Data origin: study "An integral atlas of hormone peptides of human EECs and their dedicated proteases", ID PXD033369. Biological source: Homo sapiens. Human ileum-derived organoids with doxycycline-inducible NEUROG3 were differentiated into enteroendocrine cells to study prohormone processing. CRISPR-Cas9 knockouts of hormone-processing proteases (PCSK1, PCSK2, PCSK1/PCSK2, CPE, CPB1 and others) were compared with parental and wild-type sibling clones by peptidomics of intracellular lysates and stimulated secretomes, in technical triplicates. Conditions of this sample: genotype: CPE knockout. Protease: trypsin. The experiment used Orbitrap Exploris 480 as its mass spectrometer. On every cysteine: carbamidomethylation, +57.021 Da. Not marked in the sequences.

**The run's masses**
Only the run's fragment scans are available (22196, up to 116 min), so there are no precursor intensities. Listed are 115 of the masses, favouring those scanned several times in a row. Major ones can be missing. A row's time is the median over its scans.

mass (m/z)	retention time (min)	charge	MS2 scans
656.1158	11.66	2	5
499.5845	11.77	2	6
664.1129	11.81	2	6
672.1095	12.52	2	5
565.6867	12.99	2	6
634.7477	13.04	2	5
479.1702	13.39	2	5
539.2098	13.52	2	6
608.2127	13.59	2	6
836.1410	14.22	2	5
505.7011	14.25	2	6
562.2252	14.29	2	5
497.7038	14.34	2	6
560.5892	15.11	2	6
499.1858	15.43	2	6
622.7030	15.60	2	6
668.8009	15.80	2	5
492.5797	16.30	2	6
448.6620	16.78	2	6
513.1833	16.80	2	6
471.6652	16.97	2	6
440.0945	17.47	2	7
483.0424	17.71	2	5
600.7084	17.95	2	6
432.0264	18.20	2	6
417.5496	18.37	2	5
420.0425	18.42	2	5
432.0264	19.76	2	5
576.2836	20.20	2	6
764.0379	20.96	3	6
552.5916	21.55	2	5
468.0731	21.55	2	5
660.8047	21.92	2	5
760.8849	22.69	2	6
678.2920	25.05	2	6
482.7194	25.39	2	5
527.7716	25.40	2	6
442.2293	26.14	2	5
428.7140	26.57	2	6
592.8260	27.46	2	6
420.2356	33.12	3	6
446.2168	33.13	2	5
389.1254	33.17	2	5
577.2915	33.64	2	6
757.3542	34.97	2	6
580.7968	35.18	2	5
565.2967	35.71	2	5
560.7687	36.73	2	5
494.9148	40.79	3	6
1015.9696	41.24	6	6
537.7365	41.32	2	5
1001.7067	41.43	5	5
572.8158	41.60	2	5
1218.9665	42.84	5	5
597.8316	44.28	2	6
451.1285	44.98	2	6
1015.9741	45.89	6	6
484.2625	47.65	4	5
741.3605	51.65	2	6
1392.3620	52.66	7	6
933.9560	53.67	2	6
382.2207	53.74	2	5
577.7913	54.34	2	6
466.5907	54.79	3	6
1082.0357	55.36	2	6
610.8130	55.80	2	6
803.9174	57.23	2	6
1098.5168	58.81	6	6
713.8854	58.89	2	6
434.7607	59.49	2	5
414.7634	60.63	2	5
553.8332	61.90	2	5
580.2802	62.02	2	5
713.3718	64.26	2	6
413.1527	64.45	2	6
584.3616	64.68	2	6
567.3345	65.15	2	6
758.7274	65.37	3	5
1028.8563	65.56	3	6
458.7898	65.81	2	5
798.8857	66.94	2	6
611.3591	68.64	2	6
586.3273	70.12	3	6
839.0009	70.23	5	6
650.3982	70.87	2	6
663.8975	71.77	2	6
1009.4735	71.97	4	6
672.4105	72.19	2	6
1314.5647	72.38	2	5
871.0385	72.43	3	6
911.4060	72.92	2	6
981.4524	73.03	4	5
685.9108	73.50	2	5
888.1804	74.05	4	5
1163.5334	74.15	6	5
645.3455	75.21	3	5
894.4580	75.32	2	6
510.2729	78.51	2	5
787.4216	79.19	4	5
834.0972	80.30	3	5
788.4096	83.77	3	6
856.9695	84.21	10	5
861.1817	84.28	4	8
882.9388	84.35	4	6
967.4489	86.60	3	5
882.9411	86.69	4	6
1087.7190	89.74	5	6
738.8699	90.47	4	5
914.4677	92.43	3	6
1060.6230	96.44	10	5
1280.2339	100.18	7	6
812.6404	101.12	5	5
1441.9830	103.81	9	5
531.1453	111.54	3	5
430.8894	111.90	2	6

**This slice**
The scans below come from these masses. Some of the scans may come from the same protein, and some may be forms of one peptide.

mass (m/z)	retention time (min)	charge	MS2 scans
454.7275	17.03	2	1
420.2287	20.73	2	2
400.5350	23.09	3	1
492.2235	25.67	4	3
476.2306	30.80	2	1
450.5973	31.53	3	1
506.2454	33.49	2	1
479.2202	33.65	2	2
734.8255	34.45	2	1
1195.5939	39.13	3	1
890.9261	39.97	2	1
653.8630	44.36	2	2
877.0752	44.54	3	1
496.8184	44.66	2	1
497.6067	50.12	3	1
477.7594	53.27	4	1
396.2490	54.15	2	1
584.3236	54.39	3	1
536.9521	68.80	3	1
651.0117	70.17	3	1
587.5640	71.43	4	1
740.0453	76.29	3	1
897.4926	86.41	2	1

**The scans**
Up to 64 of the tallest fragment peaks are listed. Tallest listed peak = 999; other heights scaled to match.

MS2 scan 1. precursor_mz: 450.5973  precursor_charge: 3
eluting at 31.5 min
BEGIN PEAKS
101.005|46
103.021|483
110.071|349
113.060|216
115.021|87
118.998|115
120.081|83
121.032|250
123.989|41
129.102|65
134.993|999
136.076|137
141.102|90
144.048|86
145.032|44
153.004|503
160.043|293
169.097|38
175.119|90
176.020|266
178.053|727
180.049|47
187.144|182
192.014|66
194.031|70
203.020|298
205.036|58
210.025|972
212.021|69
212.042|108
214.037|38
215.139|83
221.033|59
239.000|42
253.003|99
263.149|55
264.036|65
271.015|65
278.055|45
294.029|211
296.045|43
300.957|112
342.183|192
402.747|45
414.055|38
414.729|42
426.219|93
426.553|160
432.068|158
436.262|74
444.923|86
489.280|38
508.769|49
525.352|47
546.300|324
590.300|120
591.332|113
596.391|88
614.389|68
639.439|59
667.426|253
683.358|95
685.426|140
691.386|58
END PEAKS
First choice: (carb)-RVLIAAHGNSLR
Probability correct: 35%
Source protein: Phosphoglycerate mutase 1 (PGAM1, P18669) (or a close relative), if the peptide is right
Peaks accounted for:
110.071: imm H
546.300: y5
667.426: b6
342.183: y6 2+
683.358: y6
175.119: y1
596.391: b5
444.923: prec-NH3 3+
525.352: b4
402.747: b7 2+
489.280: y4

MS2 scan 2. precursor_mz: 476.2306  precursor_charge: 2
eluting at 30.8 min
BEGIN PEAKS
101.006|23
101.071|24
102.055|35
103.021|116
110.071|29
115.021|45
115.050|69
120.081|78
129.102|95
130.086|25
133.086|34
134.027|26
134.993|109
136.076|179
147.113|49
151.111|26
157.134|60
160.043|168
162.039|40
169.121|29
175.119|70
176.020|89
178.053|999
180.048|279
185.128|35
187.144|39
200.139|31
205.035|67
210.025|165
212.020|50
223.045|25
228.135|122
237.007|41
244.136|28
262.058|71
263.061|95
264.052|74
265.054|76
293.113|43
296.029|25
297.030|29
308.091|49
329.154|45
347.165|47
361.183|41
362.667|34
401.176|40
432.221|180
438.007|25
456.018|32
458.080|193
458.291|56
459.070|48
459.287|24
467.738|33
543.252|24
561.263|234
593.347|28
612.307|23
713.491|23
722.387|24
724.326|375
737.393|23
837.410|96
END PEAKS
First choice: (carb)-ALYEAGER
Probability correct: 85%
Source protein: Annexin A1 (ANXA1, P04083)
Peaks accounted for:
724.326: y6
561.263: y5
432.221: y4
136.076: imm Y
228.135: b2
837.410: y7
175.119: y1
115.050: b1
361.183: y3
102.055: imm E
362.667: y6 2+
200.139: a2
543.252: y5-H2O

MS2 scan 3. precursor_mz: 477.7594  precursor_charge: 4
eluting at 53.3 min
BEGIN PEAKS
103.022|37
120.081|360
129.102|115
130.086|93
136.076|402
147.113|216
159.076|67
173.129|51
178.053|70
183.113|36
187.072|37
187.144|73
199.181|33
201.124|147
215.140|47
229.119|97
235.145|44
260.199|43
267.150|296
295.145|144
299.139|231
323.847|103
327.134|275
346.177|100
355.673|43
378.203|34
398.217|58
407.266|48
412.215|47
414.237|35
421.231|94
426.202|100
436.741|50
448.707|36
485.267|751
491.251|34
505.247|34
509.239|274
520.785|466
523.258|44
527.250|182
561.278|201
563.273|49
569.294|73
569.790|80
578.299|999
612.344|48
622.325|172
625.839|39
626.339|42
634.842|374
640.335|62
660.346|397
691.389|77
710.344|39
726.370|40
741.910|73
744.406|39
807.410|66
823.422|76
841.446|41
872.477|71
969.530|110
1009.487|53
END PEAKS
First choice: YYVTIIDAPGHRDFIK
Probability correct: 99%
Source protein: Elongation factor 1-alpha 1 (EEF1A1, P68104) (or a close relative)
Peaks accounted for:
578.299: y10 2+
485.267: y8 2+
520.785: y9 2+
136.076: imm Y
634.842: y11 2+
120.081: imm F
327.134: b2
509.239: b4-H2O
299.139: a2
147.113: y1
527.250: b4
622.325: b5-H2O
201.124: internal VT
129.102: y1-H2O
969.530: y8
323.847: y8 3+
426.202: b3
229.119: internal ID
130.086: y1-NH3
569.790: y10-NH3 2+
691.389: y12 2+
569.294: y10-H2O 2+
187.144: internal TI-CO
741.910: y13 2+
872.477: y7
159.076: internal DA-CO
640.335: b5
173.129: internal VT-CO
436.741: y7 2+
563.273: internal PGHRD
407.266: y3
612.344: a5
215.140: internal TI
260.199: y2
626.339: y11-H2O 2+ 13C
625.839: y11-H2O 2+
187.072: internal DA
183.113: internal VT-H2O

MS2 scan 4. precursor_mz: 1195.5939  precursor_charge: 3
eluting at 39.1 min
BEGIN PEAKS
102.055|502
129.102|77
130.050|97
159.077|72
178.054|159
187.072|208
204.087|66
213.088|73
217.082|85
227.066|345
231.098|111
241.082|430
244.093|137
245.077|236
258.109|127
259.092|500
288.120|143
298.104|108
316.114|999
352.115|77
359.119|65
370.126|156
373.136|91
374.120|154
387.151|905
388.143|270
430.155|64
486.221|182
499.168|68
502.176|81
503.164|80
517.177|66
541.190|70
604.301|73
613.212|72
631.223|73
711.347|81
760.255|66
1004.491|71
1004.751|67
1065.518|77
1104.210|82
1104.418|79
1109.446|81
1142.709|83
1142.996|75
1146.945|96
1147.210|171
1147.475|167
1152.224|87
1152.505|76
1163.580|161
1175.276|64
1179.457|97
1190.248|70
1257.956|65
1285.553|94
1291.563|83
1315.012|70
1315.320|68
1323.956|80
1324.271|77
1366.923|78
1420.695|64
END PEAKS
First choice: EDGAISTIVLRGSTDNLM(ox)DDIERAVDDGVNTFK at M+2
Probability correct: 55%
Source protein: T-complex protein 1 subunit theta (CCT8, P50990), if the peptide is right
Peaks accounted for:
102.055: a1
227.066: b2-H2O
245.077: b2
486.221: b5
373.136: b4
217.082: a2
129.102: y1-H2O
1065.518: y10

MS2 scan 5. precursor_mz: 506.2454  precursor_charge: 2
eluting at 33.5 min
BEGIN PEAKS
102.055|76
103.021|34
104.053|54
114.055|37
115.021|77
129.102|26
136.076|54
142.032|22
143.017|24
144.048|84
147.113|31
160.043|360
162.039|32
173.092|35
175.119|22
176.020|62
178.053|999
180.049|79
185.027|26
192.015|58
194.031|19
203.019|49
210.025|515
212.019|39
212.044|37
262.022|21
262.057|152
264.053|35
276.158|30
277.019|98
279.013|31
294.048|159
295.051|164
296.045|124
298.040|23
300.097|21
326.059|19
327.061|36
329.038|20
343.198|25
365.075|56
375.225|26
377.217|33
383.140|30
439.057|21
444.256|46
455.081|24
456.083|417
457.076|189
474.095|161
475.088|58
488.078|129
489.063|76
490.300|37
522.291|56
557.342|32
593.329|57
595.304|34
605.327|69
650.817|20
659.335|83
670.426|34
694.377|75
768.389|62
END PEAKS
First choice: EGMTAFVEK
Probability correct: 90%
Source protein: Enoyl-CoA hydratase, mitochondrial (ECHS1, P30084)
Peaks accounted for:
102.055: a1
694.377: y6
593.329: y5
522.291: y4
104.053: imm M
147.113: y1
276.158: y2
375.225: y3
129.102: y1-H2O
300.097: b3-H2O

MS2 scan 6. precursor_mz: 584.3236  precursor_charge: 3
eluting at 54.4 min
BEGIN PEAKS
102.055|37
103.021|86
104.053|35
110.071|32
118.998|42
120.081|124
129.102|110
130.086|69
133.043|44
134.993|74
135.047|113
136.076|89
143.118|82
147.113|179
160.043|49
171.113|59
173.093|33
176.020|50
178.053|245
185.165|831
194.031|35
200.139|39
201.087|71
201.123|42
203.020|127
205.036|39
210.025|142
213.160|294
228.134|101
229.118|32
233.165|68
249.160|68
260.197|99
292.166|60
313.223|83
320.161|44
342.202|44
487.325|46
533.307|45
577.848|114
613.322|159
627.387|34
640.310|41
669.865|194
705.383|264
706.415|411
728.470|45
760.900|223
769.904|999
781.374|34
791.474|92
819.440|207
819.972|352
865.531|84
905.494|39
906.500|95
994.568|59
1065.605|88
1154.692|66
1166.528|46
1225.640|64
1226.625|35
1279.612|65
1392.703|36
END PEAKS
First choice: LVEALCAEHQINLIK
Probability correct: 99%
Source protein: Small ribosomal subunit protein eS12 (RPS12, P25398)
Peaks accounted for:
769.904: y13 2+
185.165: a2
213.160: b2
705.383: y12 2+
760.900: y13-H2O 2+
819.440: y14 2+
669.865: y11 2+
147.113: y1
613.322: y10 2+
129.102: y1-H2O
228.134: internal IN
260.197: y2
1065.605: y9
865.531: y7
201.087: internal EA
130.086: y1-NH3
1225.640: y10
994.568: y8
487.325: y4
728.470: y6
533.307: y9 2+
342.202: b3
133.043: imm C(cam)
201.123: internal VE-CO
200.139: internal IN-CO
102.055: imm E
173.093: internal EA-CO
229.118: internal VE
110.071: imm H

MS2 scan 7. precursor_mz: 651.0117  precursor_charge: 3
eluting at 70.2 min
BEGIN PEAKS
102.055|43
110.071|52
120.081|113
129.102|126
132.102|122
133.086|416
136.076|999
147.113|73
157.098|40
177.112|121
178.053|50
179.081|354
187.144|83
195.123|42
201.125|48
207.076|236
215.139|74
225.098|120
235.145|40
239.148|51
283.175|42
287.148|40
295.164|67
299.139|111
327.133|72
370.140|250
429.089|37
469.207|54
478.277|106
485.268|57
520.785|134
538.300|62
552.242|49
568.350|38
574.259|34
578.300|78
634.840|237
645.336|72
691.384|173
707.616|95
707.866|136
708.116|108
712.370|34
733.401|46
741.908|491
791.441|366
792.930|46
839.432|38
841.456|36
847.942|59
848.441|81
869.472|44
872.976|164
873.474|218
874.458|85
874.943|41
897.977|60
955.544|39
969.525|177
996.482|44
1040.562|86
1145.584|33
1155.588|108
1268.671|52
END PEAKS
Relative to scan 3, this peptide measures about 43.00 Da heavier. Shared peaks include that scan's y1, y8, y8 2+, y9 2+, y10 2+, y11 2+, y12 2+ and y13 2+. Moved by the same mass: that scan's b2 to 370.140, b3 to 469.207.
First choice: (carb)-YYVTIIDAPGHRDFIK
Probability correct: 80%
Source protein: Elongation factor 1-alpha 1 (EEF1A1, P68104) (or a close relative), if the peptide is right
Peaks accounted for:
136.076: imm Y
741.908: y13 2+
791.441: y14 2+
179.081: a1
370.140: b2
634.840: y11 2+
207.076: b1
873.474: y15 2+ 13C
969.525: y8
691.384: y12 2+
872.976: y15 2+
520.785: y9 2+
129.102: y1-H2O
120.081: imm F
1155.588: y10
1040.562: y9
187.144: internal TI-CO
578.300: y10 2+
215.139: internal TI
147.113: y1
645.336: prec-NH3 3+
485.268: y8 2+
469.207: b3
1268.671: y11
110.071: imm H
552.242: b4-H2O
201.125: internal VT

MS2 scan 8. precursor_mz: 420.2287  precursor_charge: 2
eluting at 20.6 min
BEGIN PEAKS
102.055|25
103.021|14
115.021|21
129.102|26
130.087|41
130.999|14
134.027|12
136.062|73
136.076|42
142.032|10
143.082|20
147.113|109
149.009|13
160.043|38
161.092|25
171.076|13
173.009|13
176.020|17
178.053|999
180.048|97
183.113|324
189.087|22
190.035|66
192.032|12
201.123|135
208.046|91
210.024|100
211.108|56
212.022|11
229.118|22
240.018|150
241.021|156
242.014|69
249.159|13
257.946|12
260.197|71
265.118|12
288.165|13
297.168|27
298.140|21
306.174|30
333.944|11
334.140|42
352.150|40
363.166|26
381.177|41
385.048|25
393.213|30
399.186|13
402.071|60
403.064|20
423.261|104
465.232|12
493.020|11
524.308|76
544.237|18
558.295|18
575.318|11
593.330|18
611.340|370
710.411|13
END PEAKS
First choice: EVSTYIK
Probability correct: 99%
Source protein: Elongation factor 1-alpha 1 (EEF1A1, P68104) (or a close relative)
Peaks accounted for:
611.340: y5
201.123: a2
147.113: y1
423.261: y3
524.308: y4
260.197: y2
211.108: b2-H2O
136.076: imm Y
334.140: internal STY-H2O
130.087: y1-NH3
352.150: internal STY
306.174: y5 2+
297.168: y5-H2O 2+
129.102: y1-H2O
102.055: a1
229.118: b2
298.140: b3-H2O
593.330: y5-H2O
399.186: b4-H2O
710.411: y6
465.232: internal STYI

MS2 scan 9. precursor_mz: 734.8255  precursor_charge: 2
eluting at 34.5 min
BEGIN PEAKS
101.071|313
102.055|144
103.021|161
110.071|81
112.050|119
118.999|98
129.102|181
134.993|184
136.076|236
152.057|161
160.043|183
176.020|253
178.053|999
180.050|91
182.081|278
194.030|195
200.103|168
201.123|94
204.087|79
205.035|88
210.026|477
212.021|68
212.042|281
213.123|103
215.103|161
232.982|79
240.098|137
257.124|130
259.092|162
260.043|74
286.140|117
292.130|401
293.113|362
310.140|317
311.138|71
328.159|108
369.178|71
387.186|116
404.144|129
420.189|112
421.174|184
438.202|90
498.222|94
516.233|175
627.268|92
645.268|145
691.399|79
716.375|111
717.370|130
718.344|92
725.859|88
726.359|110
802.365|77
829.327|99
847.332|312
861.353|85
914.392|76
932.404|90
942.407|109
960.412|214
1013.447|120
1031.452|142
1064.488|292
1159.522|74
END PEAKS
First choice: VDATEESDLAQQY
Probability correct: 99%
Source protein: Protein disulfide-isomerase (P4HB, P07237)
Peaks accounted for:
292.130: y2-H2O
293.113: y2-NH3
310.140: y2
101.071: imm Q
847.332: b8
182.081: y1
136.076: imm Y
960.412: b9
421.174: y3-NH3
516.233: b5
215.103: b2
645.268: b6
102.055: imm E
1031.452: b10
1013.447: b10-H2O
286.140: b3
387.186: b4
420.189: y3-H2O
942.407: b9-H2O
328.159: internal AQQ
829.327: b8-H2O
498.222: b5-H2O
627.268: b6-H2O
438.202: y3
1159.522: b11
369.178: b4-H2O

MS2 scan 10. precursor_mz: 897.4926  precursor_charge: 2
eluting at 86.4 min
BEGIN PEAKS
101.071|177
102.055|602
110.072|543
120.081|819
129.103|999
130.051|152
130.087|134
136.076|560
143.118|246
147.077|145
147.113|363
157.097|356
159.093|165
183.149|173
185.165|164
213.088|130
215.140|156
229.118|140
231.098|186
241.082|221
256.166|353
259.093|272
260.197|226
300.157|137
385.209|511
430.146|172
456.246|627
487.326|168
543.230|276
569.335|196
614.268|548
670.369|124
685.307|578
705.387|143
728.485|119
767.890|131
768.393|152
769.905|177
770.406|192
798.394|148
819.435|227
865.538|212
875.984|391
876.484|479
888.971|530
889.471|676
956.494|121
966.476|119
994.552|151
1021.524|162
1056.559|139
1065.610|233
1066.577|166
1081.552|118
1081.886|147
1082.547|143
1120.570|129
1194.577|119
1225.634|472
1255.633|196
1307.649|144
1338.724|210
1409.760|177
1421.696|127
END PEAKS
Relative to scan 6, this peptide measures about 43.02 Da heavier. The peaks in common include scan 6's y1, y2, y4, y9, y10, y12 2+, y13 2+ and y14 2+.
First choice: (carb)-LVEALCAEHQINLIK
Probability correct: 90%
Source protein: Small ribosomal subunit protein eS12 (RPS12, P25398)
Peaks accounted for:
129.103: a1
889.471: prec-NH3 2+ 13C
456.246: b4
102.055: imm E
110.072: imm H
888.971: prec-NH3 2+
385.209: b3
1225.634: y10
147.113: y1
157.097: b1
256.166: b2
1065.610: y9
819.435: y14 2+
260.197: y2
1338.724: y11
569.335: b5
770.406: y13 2+ 13C
769.905: y13 2+
1409.760: y12
101.071: imm Q
487.326: y4
768.393: b13 2+ 13C
1307.649: b11
705.387: y12 2+
229.118: internal VE
300.157: internal VEA
130.087: y1-NH3
767.890: b13 2+
1421.696: b12

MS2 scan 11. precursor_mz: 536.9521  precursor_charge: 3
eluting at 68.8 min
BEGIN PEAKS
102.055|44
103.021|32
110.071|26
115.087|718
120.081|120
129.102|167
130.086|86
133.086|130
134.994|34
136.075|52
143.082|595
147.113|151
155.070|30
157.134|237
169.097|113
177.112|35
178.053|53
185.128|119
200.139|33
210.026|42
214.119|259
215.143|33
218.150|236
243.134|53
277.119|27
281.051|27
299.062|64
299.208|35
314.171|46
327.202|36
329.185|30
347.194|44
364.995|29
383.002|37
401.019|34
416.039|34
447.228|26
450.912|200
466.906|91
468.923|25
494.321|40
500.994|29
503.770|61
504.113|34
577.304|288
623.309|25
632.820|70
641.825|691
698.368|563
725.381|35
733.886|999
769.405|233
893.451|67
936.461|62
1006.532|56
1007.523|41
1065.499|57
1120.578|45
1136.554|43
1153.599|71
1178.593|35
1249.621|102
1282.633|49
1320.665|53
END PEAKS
First choice: AAALEFLNRFEEAK
Probability correct: 99%
Source protein: Stress-induced-phosphoprotein 1 (STIP1, P31948)
Peaks accounted for:
733.886: y12 2+
115.087: a2
641.825: y10 2+
143.082: b2
698.368: y11 2+
577.304: y9 2+
214.119: b3
157.134: internal AL-CO
218.150: y2
769.405: y13 2+
129.102: y1-H2O
147.113: y1
120.081: imm F
185.128: internal AL
130.086: y1-NH3
1153.599: y9
632.820: y10-H2O 2+
893.451: y7
503.770: y8 2+
1006.532: y8
243.134: internal LE
1282.633: y10
314.171: internal ALE
102.055: imm E
347.194: y3
327.202: b4
299.208: a4
200.139: y2-H2O
329.185: y3-H2O
277.119: internal EF
447.228: y7 2+
623.309: y5

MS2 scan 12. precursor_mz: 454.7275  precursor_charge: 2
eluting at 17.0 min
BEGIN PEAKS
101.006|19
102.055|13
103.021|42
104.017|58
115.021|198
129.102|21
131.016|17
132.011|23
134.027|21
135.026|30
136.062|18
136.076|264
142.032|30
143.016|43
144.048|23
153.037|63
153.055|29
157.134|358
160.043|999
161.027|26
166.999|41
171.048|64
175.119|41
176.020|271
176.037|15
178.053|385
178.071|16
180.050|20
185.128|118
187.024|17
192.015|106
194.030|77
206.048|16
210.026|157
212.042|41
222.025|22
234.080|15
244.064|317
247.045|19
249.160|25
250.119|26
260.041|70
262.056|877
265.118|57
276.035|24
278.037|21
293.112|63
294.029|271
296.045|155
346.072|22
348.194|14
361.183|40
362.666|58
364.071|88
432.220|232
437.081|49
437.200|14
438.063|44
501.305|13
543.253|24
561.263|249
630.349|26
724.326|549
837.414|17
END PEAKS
Compared with scan 2, the neutral mass is about 43.01 Da lighter. Recurring here: scan 2's y1, y3, y4, y5, y6, y6 2+ and y7. Shifted by that mass: scan 2's b2 to 185.128.
First choice: ALYEAGER
Probability correct: 99%
Source protein: Annexin A1 (ANXA1, P04083)
Peaks accounted for:
724.326: y6
157.134: a2
136.076: imm Y
561.263: y5
432.220: y4
185.128: b2
362.666: y6 2+
175.119: y1
361.183: y3
543.253: y5-H2O
837.414: y7
348.194: b3
102.055: imm E

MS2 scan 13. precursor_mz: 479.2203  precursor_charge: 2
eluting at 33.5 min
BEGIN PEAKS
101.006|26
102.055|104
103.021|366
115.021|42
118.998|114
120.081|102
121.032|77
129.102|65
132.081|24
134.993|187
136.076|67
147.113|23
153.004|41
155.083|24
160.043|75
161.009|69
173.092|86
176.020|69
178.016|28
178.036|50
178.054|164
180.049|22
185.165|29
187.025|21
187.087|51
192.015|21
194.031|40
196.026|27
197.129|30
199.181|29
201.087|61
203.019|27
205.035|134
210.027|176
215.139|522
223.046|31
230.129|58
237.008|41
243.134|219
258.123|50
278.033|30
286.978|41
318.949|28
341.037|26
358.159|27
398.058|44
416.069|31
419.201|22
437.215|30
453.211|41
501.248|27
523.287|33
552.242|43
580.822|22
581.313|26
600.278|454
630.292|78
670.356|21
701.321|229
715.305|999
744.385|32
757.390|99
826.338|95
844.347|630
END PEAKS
First choice: LEDFRDY
Probability correct: 90%
Source protein: Alpha-actinin-1 (ACTN1, P12814) (or a close relative)
Peaks accounted for:
715.305: y5
844.347: y6
215.139: a2
600.278: y4
243.134: b2
102.055: imm E
120.081: imm F
826.338: y6-H2O
136.076: imm Y
453.211: y3
358.159: b3
419.201: internal DFR

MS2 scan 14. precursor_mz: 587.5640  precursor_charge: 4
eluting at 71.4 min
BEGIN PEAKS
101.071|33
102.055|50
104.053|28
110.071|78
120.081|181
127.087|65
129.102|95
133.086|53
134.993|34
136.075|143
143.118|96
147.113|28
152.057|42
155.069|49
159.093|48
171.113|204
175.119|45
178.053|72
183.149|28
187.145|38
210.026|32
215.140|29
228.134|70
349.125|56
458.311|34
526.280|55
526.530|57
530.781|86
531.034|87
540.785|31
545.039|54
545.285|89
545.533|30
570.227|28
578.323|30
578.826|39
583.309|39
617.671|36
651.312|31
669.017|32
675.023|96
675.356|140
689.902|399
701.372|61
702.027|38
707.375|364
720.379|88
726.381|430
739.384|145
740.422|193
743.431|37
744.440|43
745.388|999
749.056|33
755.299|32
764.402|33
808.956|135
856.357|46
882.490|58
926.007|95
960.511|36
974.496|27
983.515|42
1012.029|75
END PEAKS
First choice: LGGPGDSFHTPPRSPLSWGLLR
Probability correct: 99%
Source protein: Alpha-L-iduronidase (IDUA, P35475)
Peaks accounted for:
745.388: y21 3+
726.381: y20 3+
689.902: y12 2+
707.375: y19 3+
171.113: b2
740.422: y13 2+
120.081: imm F
675.356: y18 3+ 13C
808.956: y14 2+
143.118: a2
675.023: y18 3+
926.007: y16 2+
545.285: y20 4+ 13C
531.034: y19 4+ 13C
530.781: y19 4+
110.071: imm H
1012.029: y18 2+
228.134: b3
882.490: y15 2+
545.039: y20 4+
159.093: imm W
175.119: y1
983.515: y17 2+
583.309: prec-NH3 4+
617.671: y16 3+
458.311: y4
545.533: y20 4+ 13C2

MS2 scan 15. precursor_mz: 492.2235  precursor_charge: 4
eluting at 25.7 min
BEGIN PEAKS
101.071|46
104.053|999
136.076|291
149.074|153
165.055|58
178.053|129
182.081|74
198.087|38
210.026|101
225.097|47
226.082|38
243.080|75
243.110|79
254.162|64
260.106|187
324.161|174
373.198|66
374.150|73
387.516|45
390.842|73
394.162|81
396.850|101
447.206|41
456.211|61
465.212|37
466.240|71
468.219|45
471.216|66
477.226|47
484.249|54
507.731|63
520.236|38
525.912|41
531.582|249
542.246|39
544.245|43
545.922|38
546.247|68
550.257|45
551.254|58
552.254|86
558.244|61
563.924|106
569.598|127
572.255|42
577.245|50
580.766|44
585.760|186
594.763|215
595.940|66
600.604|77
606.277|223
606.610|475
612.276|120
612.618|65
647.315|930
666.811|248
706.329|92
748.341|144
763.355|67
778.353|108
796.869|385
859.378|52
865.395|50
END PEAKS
First choice: MQNPYSRHSSMPRPDY
Probability correct: 99%
Source protein: Mucin-13 (MUC13, Q9H3R2)
Peaks accounted for:
104.053: imm M
647.315: y5
796.869: y13 2+
136.076: imm Y
531.582: y13 3+
666.811: y11 2+
594.763: b10 2+
260.106: b2
585.760: b10-H2O 2+
324.161: y5 2+
748.341: y12 2+
569.598: y14 3+
612.276: y15 3+
778.353: y6
396.850: b10 3+
394.162: y3
243.110: internal QN
243.080: b2-NH3
182.081: y1
374.150: b3
466.240: internal PRPD
254.162: internal PR
507.731: b8 2+
551.254: b9 2+
859.378: b7-H2O
865.395: y7
225.097: internal HS
101.071: imm Q
550.257: y4
542.246: b9-H2O 2+

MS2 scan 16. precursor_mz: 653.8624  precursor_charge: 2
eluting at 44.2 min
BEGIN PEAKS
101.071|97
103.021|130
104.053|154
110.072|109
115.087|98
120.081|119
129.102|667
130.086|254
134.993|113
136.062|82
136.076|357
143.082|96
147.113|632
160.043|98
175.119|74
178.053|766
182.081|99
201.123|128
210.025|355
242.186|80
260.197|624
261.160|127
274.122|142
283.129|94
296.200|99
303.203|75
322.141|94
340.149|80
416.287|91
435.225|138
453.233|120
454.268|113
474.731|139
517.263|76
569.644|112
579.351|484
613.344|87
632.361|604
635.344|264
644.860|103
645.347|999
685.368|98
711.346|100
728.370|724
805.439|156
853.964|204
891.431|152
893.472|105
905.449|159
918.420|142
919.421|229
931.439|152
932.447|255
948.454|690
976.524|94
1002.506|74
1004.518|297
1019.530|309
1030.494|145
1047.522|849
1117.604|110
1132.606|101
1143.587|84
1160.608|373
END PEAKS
First choice: (carb)-RTIAQDYGVLK
Probability correct: 40%
Source protein: Peroxiredoxin-1 (PRDX1, Q06830), if the peptide is right
Peaks accounted for:
645.347: prec-NH3 2+
1047.522: b9
728.370: b6
948.454: b8
129.102: y1-H2O
147.113: y1
260.197: y2
579.351: y5
1160.608: b10
136.076: imm Y
1019.530: a9
130.086: y1-NH3
891.431: b7
1030.494: b9-NH3
474.731: b8 2+
893.472: y8
644.860: prec-H2O 2+
1132.606: a10
711.346: b6-NH3
101.071: imm Q
416.287: y4
613.344: b5
1143.587: b10-NH3
242.186: y2-H2O

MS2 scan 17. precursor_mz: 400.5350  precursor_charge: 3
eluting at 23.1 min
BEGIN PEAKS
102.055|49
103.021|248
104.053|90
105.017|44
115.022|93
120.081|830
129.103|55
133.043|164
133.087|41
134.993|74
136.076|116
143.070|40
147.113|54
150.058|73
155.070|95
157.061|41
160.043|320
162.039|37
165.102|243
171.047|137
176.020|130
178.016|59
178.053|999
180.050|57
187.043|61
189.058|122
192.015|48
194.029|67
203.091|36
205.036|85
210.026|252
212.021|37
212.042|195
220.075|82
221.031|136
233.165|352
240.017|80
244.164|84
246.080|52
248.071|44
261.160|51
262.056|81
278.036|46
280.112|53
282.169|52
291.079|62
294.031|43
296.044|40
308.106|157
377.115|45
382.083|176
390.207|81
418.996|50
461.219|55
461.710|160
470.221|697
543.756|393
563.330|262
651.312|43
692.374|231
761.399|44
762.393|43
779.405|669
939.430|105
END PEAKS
First choice: LFCSEYRPK
Probability correct: 99%
Source protein: High mobility group protein B1 (HMGB1, P09429) (or a close relative)
Peaks accounted for:
120.081: imm F
470.221: y7 2+
779.405: y6
543.756: y8 2+
233.165: a2
563.330: y4
692.374: y5
133.043: imm C(cam)
461.710: y7-NH3 2+
308.106: internal FC
136.076: imm Y
939.430: y7
244.164: y2
220.075: internal CS-CO
390.207: y6 2+
461.219: y7-H2O 2+
129.103: y1-H2O
147.113: y1
280.112: internal FC-CO
282.169: y4 2+
261.160: b2
102.055: imm E
377.115: internal CSE
761.399: y6-H2O
248.071: internal CS

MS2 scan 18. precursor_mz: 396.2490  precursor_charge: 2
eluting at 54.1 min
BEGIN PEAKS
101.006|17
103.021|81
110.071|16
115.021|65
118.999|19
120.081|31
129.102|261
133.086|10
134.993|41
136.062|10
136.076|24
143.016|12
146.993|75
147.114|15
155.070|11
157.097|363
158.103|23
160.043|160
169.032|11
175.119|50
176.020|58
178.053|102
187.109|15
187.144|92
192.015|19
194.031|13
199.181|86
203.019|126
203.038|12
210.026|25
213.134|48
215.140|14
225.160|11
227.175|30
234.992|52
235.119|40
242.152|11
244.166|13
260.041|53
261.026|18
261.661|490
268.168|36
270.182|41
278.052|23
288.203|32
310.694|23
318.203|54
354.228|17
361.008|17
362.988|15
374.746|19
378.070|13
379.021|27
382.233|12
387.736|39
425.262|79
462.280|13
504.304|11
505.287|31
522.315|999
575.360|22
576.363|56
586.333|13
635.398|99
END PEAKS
First choice: VGLPLHR
Probability correct: 75%
Source protein: Uridine 5'-monophosphate synthase (UMPS, P11172), if the peptide is right
Peaks accounted for:
522.315: y4
261.661: y4 2+
157.097: b2
129.102: a2
635.398: y5
425.262: y3
318.203: y5 2+
175.119: y1
270.182: b3
387.736: prec-NH3 2+
268.168: internal GLP
505.287: y4-NH3
158.103: b2 13C
110.071: imm H
504.304: y4-H2O

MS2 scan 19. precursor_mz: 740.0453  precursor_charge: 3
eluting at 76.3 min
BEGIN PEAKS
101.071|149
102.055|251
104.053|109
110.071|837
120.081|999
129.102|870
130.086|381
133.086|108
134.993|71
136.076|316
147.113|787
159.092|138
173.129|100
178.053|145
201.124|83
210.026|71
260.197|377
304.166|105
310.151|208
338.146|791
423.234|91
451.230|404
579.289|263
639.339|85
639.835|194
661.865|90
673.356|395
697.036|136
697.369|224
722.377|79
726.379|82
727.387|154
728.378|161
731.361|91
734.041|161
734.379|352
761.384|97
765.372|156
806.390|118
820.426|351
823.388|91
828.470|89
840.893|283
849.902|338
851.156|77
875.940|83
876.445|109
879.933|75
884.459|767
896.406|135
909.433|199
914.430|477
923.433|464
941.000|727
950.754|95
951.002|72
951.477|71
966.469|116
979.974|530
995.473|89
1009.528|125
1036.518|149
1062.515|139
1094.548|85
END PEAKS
First choice: (ac)-SAHLQWMVVRNCSSFLIK
Probability correct: 99%
Source protein: Large ribosomal subunit protein eL28 (RPL28, P46779)
Peaks accounted for:
120.081: imm F
129.102: y1-H2O
110.071: imm H
338.146: b3
147.113: y1
884.459: y14 2+
941.000: y15 2+
979.974: b16 2+
914.430: b15-H2O 2+
923.433: b15 2+
451.230: b4
673.356: y16 3+
130.086: y1-NH3
260.197: y2
734.379: prec-NH3 3+
820.426: y13 2+
849.902: b14 2+
840.893: b14-H2O 2+
579.289: b5
102.055: a1
697.369: y17 3+ 13C
310.151: a3
734.041: prec-H2O 3+
765.372: b6
727.387: y12 2+
1036.518: b17 2+
101.071: imm Q
159.092: imm W
697.036: y17 3+
896.406: b7
1009.528: y16 2+
806.390: b13 2+
876.445: y14-NH3 2+ 13C
104.053: imm M
423.234: a4
661.865: y11 2+
995.473: b8
1094.548: b9
875.940: y14-NH3 2+

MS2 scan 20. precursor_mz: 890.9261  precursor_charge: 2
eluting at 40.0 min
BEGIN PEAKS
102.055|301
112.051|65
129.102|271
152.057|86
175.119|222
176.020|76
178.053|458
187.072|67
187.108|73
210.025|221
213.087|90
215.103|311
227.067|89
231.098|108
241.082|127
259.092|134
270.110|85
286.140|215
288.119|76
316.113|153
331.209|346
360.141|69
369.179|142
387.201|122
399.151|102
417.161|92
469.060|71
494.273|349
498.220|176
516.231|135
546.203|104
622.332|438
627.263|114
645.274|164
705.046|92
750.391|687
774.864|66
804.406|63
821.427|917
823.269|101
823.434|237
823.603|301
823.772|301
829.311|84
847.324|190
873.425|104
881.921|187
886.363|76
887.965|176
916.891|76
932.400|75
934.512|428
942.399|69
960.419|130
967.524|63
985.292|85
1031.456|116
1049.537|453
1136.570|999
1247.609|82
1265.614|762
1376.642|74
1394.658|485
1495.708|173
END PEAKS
Compared with scan 9, this peptide measures about 312.20 Da heavier. Recurring here: that scan's b2, b3, b5, b6, b9 and b10. Moved by the same mass: scan 9's y1 to 494.273 (y4 here), y2 to 622.332 (y5 here), y3 to 750.391 (y6 here).
First choice: VDATEESDLAQQYGVR
Probability correct: 99%
Source protein: Protein disulfide-isomerase (P4HB, P07237)
Peaks accounted for:
1136.570: y10
821.427: y7
1265.614: y11
750.391: y6
1394.658: y12
1049.537: y9
622.332: y5
934.512: y8
494.273: y4
331.209: y3
215.103: b2
102.055: imm E
175.119: y1
286.140: b3
881.921: prec-H2O 2+
498.220: b5-H2O
1495.708: y13
645.274: b6
369.179: b4-H2O
516.231: b5
259.092: internal EE
960.419: b9
241.082: internal EE-H2O
1031.456: b10
627.263: b6-H2O
231.098: internal TE
417.161: internal DATE
213.087: internal TE-H2O
270.110: internal DAT-H2O
1247.609: y11-H2O
288.119: internal DAT
1376.642: y12-H2O
187.108: a2
360.141: internal TEE
942.399: b9-H2O
187.072: internal DA
774.864: y14-H2O 2+
804.406: y7-NH3

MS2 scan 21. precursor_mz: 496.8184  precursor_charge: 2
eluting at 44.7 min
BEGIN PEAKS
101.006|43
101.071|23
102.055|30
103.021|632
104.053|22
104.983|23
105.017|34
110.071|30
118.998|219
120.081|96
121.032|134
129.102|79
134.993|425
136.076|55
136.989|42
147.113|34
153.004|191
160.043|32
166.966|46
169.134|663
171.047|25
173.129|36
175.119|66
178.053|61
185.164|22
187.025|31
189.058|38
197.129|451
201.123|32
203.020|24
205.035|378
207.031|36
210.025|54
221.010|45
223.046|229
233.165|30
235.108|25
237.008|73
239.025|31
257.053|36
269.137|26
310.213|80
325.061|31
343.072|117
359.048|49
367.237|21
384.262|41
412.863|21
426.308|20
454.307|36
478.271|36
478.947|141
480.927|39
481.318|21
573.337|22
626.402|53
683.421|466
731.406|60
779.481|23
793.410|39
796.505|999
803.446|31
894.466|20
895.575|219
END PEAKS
First choice: PVLGQPIIR
Probability correct: 99%
Source protein: Mesothelin (MSLN, Q13421)
Peaks accounted for:
796.505: y7
169.134: a2
683.421: y6
197.129: b2
895.575: y8
310.213: b3
175.119: y1
626.402: y5
384.262: y3-NH3
478.271: b5-NH3
779.481: y7-NH3
101.071: imm Q
481.318: y4-NH3
367.237: b4

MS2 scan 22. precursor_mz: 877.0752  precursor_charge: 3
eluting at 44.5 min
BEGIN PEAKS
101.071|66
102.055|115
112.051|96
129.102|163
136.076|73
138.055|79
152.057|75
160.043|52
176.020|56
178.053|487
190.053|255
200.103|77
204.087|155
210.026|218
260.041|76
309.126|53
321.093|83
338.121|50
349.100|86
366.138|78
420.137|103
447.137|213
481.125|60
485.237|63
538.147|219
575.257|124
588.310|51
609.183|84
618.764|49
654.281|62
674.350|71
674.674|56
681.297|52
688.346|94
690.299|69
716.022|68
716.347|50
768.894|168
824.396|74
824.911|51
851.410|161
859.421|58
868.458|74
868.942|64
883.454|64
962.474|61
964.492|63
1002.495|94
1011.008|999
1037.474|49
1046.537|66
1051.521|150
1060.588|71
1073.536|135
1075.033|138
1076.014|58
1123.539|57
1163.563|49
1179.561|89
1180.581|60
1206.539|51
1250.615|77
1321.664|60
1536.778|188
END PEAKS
First choice: (ac)-M(ox)MCGAPSATQPATAETQHIADQVR
Probability correct: 75%
Alternative assignments: (ac)-MM(ox)CGAPSATQPATAETQHIADQVR 10%
Source protein: Cystatin-B (CSTB, P04080)
Peaks accounted for under the best match:
1011.008: y19 2+
190.053: b1
538.147: b4
1536.778: y14
768.894: y14 2+
1075.033: y21 2+
102.055: imm E
420.137: internal MCGA
1002.495: y19-NH3 2+
349.100: internal MCG
609.183: b5
321.093: b2
1250.615: y11-NH3
101.071: imm Q
883.454: y16 2+
485.237: internal PSATQ
962.474: y18 2+
481.125: b3
588.310: y5

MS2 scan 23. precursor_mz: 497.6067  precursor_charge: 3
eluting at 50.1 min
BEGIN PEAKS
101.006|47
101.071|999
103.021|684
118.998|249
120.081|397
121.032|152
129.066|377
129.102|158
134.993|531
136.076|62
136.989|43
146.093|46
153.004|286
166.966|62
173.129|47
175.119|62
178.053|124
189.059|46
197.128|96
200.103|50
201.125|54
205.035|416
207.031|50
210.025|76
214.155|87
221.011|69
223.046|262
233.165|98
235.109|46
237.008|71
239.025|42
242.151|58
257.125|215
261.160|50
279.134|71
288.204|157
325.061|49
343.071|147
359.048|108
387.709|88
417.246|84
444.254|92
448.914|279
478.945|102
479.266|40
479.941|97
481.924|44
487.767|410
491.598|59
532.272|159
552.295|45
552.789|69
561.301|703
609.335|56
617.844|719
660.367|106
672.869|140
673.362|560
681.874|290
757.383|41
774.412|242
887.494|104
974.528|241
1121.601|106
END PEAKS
First choice: GAQLFSLNKDELR
Probability correct: 99%
Source protein: Epidermal growth factor receptor kinase substrate 8 (EPS8, Q12929)
Peaks accounted for:
101.071: a2
617.844: y10 2+
561.301: y9 2+
673.362: y11-NH3 2+
487.767: y8 2+
120.081: imm F
129.066: b2
681.874: y11 2+
774.412: y6
974.528: y8
257.125: b3
532.272: y4
288.204: y2
672.869: y11-H2O 2+
1121.601: y9
660.367: y5
887.494: y7
233.165: internal LF-CO
444.254: y7 2+
387.709: y6 2+
214.155: internal QL-CO
417.246: y3
552.789: y9-NH3 2+
175.119: y1
491.598: prec-H2O 3+
242.151: internal QL
609.335: y10-NH3 2+
201.125: internal SL
261.160: internal LF
200.103: internal AQ
173.129: internal SL-CO
235.109: internal FS
552.295: y9-H2O 2+
757.383: y6-NH3

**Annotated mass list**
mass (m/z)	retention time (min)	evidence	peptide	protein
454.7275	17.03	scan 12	ALYEAGER	ANXA1
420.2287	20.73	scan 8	EVSTYIK	EEF1A1 (or a close relative)
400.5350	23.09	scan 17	LFCSEYRPK	HMGB1 (or a close relative)
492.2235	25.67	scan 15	MQNPYSRHSSMPRPDY	MUC13
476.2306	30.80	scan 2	(carb)-ALYEAGER	ANXA1
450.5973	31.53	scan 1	(carb)-RVLIAAHGNSLR (only a guess)	PGAM1 (or a close relative), if the peptide is right
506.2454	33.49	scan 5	EGMTAFVEK	ECHS1
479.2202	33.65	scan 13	LEDFRDY	ACTN1 (or a close relative)
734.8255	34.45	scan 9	VDATEESDLAQQY	P4HB
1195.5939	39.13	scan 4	EDGAISTIVLRGSTDNLM(ox)DDIERAVDDGVNTFK at M+2 (uncertain)	CCT8, if the peptide is right
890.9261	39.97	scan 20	VDATEESDLAQQYGVR	P4HB
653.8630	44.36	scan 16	(carb)-RTIAQDYGVLK (only a guess)	PRDX1, if the peptide is right
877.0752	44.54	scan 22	(ac)-M(ox)MCGAPSATQPATAETQHIADQVR (site uncertain)	CSTB
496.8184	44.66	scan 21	PVLGQPIIR	MSLN
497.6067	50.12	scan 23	GAQLFSLNKDELR	EPS8
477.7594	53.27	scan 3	YYVTIIDAPGHRDFIK	EEF1A1 (or a close relative)
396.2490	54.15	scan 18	VGLPLHR (uncertain)	UMPS, if the peptide is right
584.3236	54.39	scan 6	LVEALCAEHQINLIK	RPS12
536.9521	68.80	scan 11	AAALEFLNRFEEAK	STIP1
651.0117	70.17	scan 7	(carb)-YYVTIIDAPGHRDFIK (uncertain)	EEF1A1 (or a close relative), if the peptide is right
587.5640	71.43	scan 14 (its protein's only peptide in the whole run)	LGGPGDSFHTPPRSPLSWGLLR	IDUA (rests on one peptide)
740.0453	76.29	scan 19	(ac)-SAHLQWMVVRNCSSFLIK	RPL28
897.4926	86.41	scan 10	(carb)-LVEALCAEHQINLIK	RPS12

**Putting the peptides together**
- Scans 3 and 8: 2 peptides of Elongation factor 1-alpha 1 (EEF1A1, P68104). These scans cover residues 85-100 and 173-179 of its 462 residues. Each could also come from a close relative. Scan 7 may belong here too.
- Scans 9 and 20: 2 peptides of Protein disulfide-isomerase (P4HB, P07237). These scans cover residues 82-97 of its 508 residues.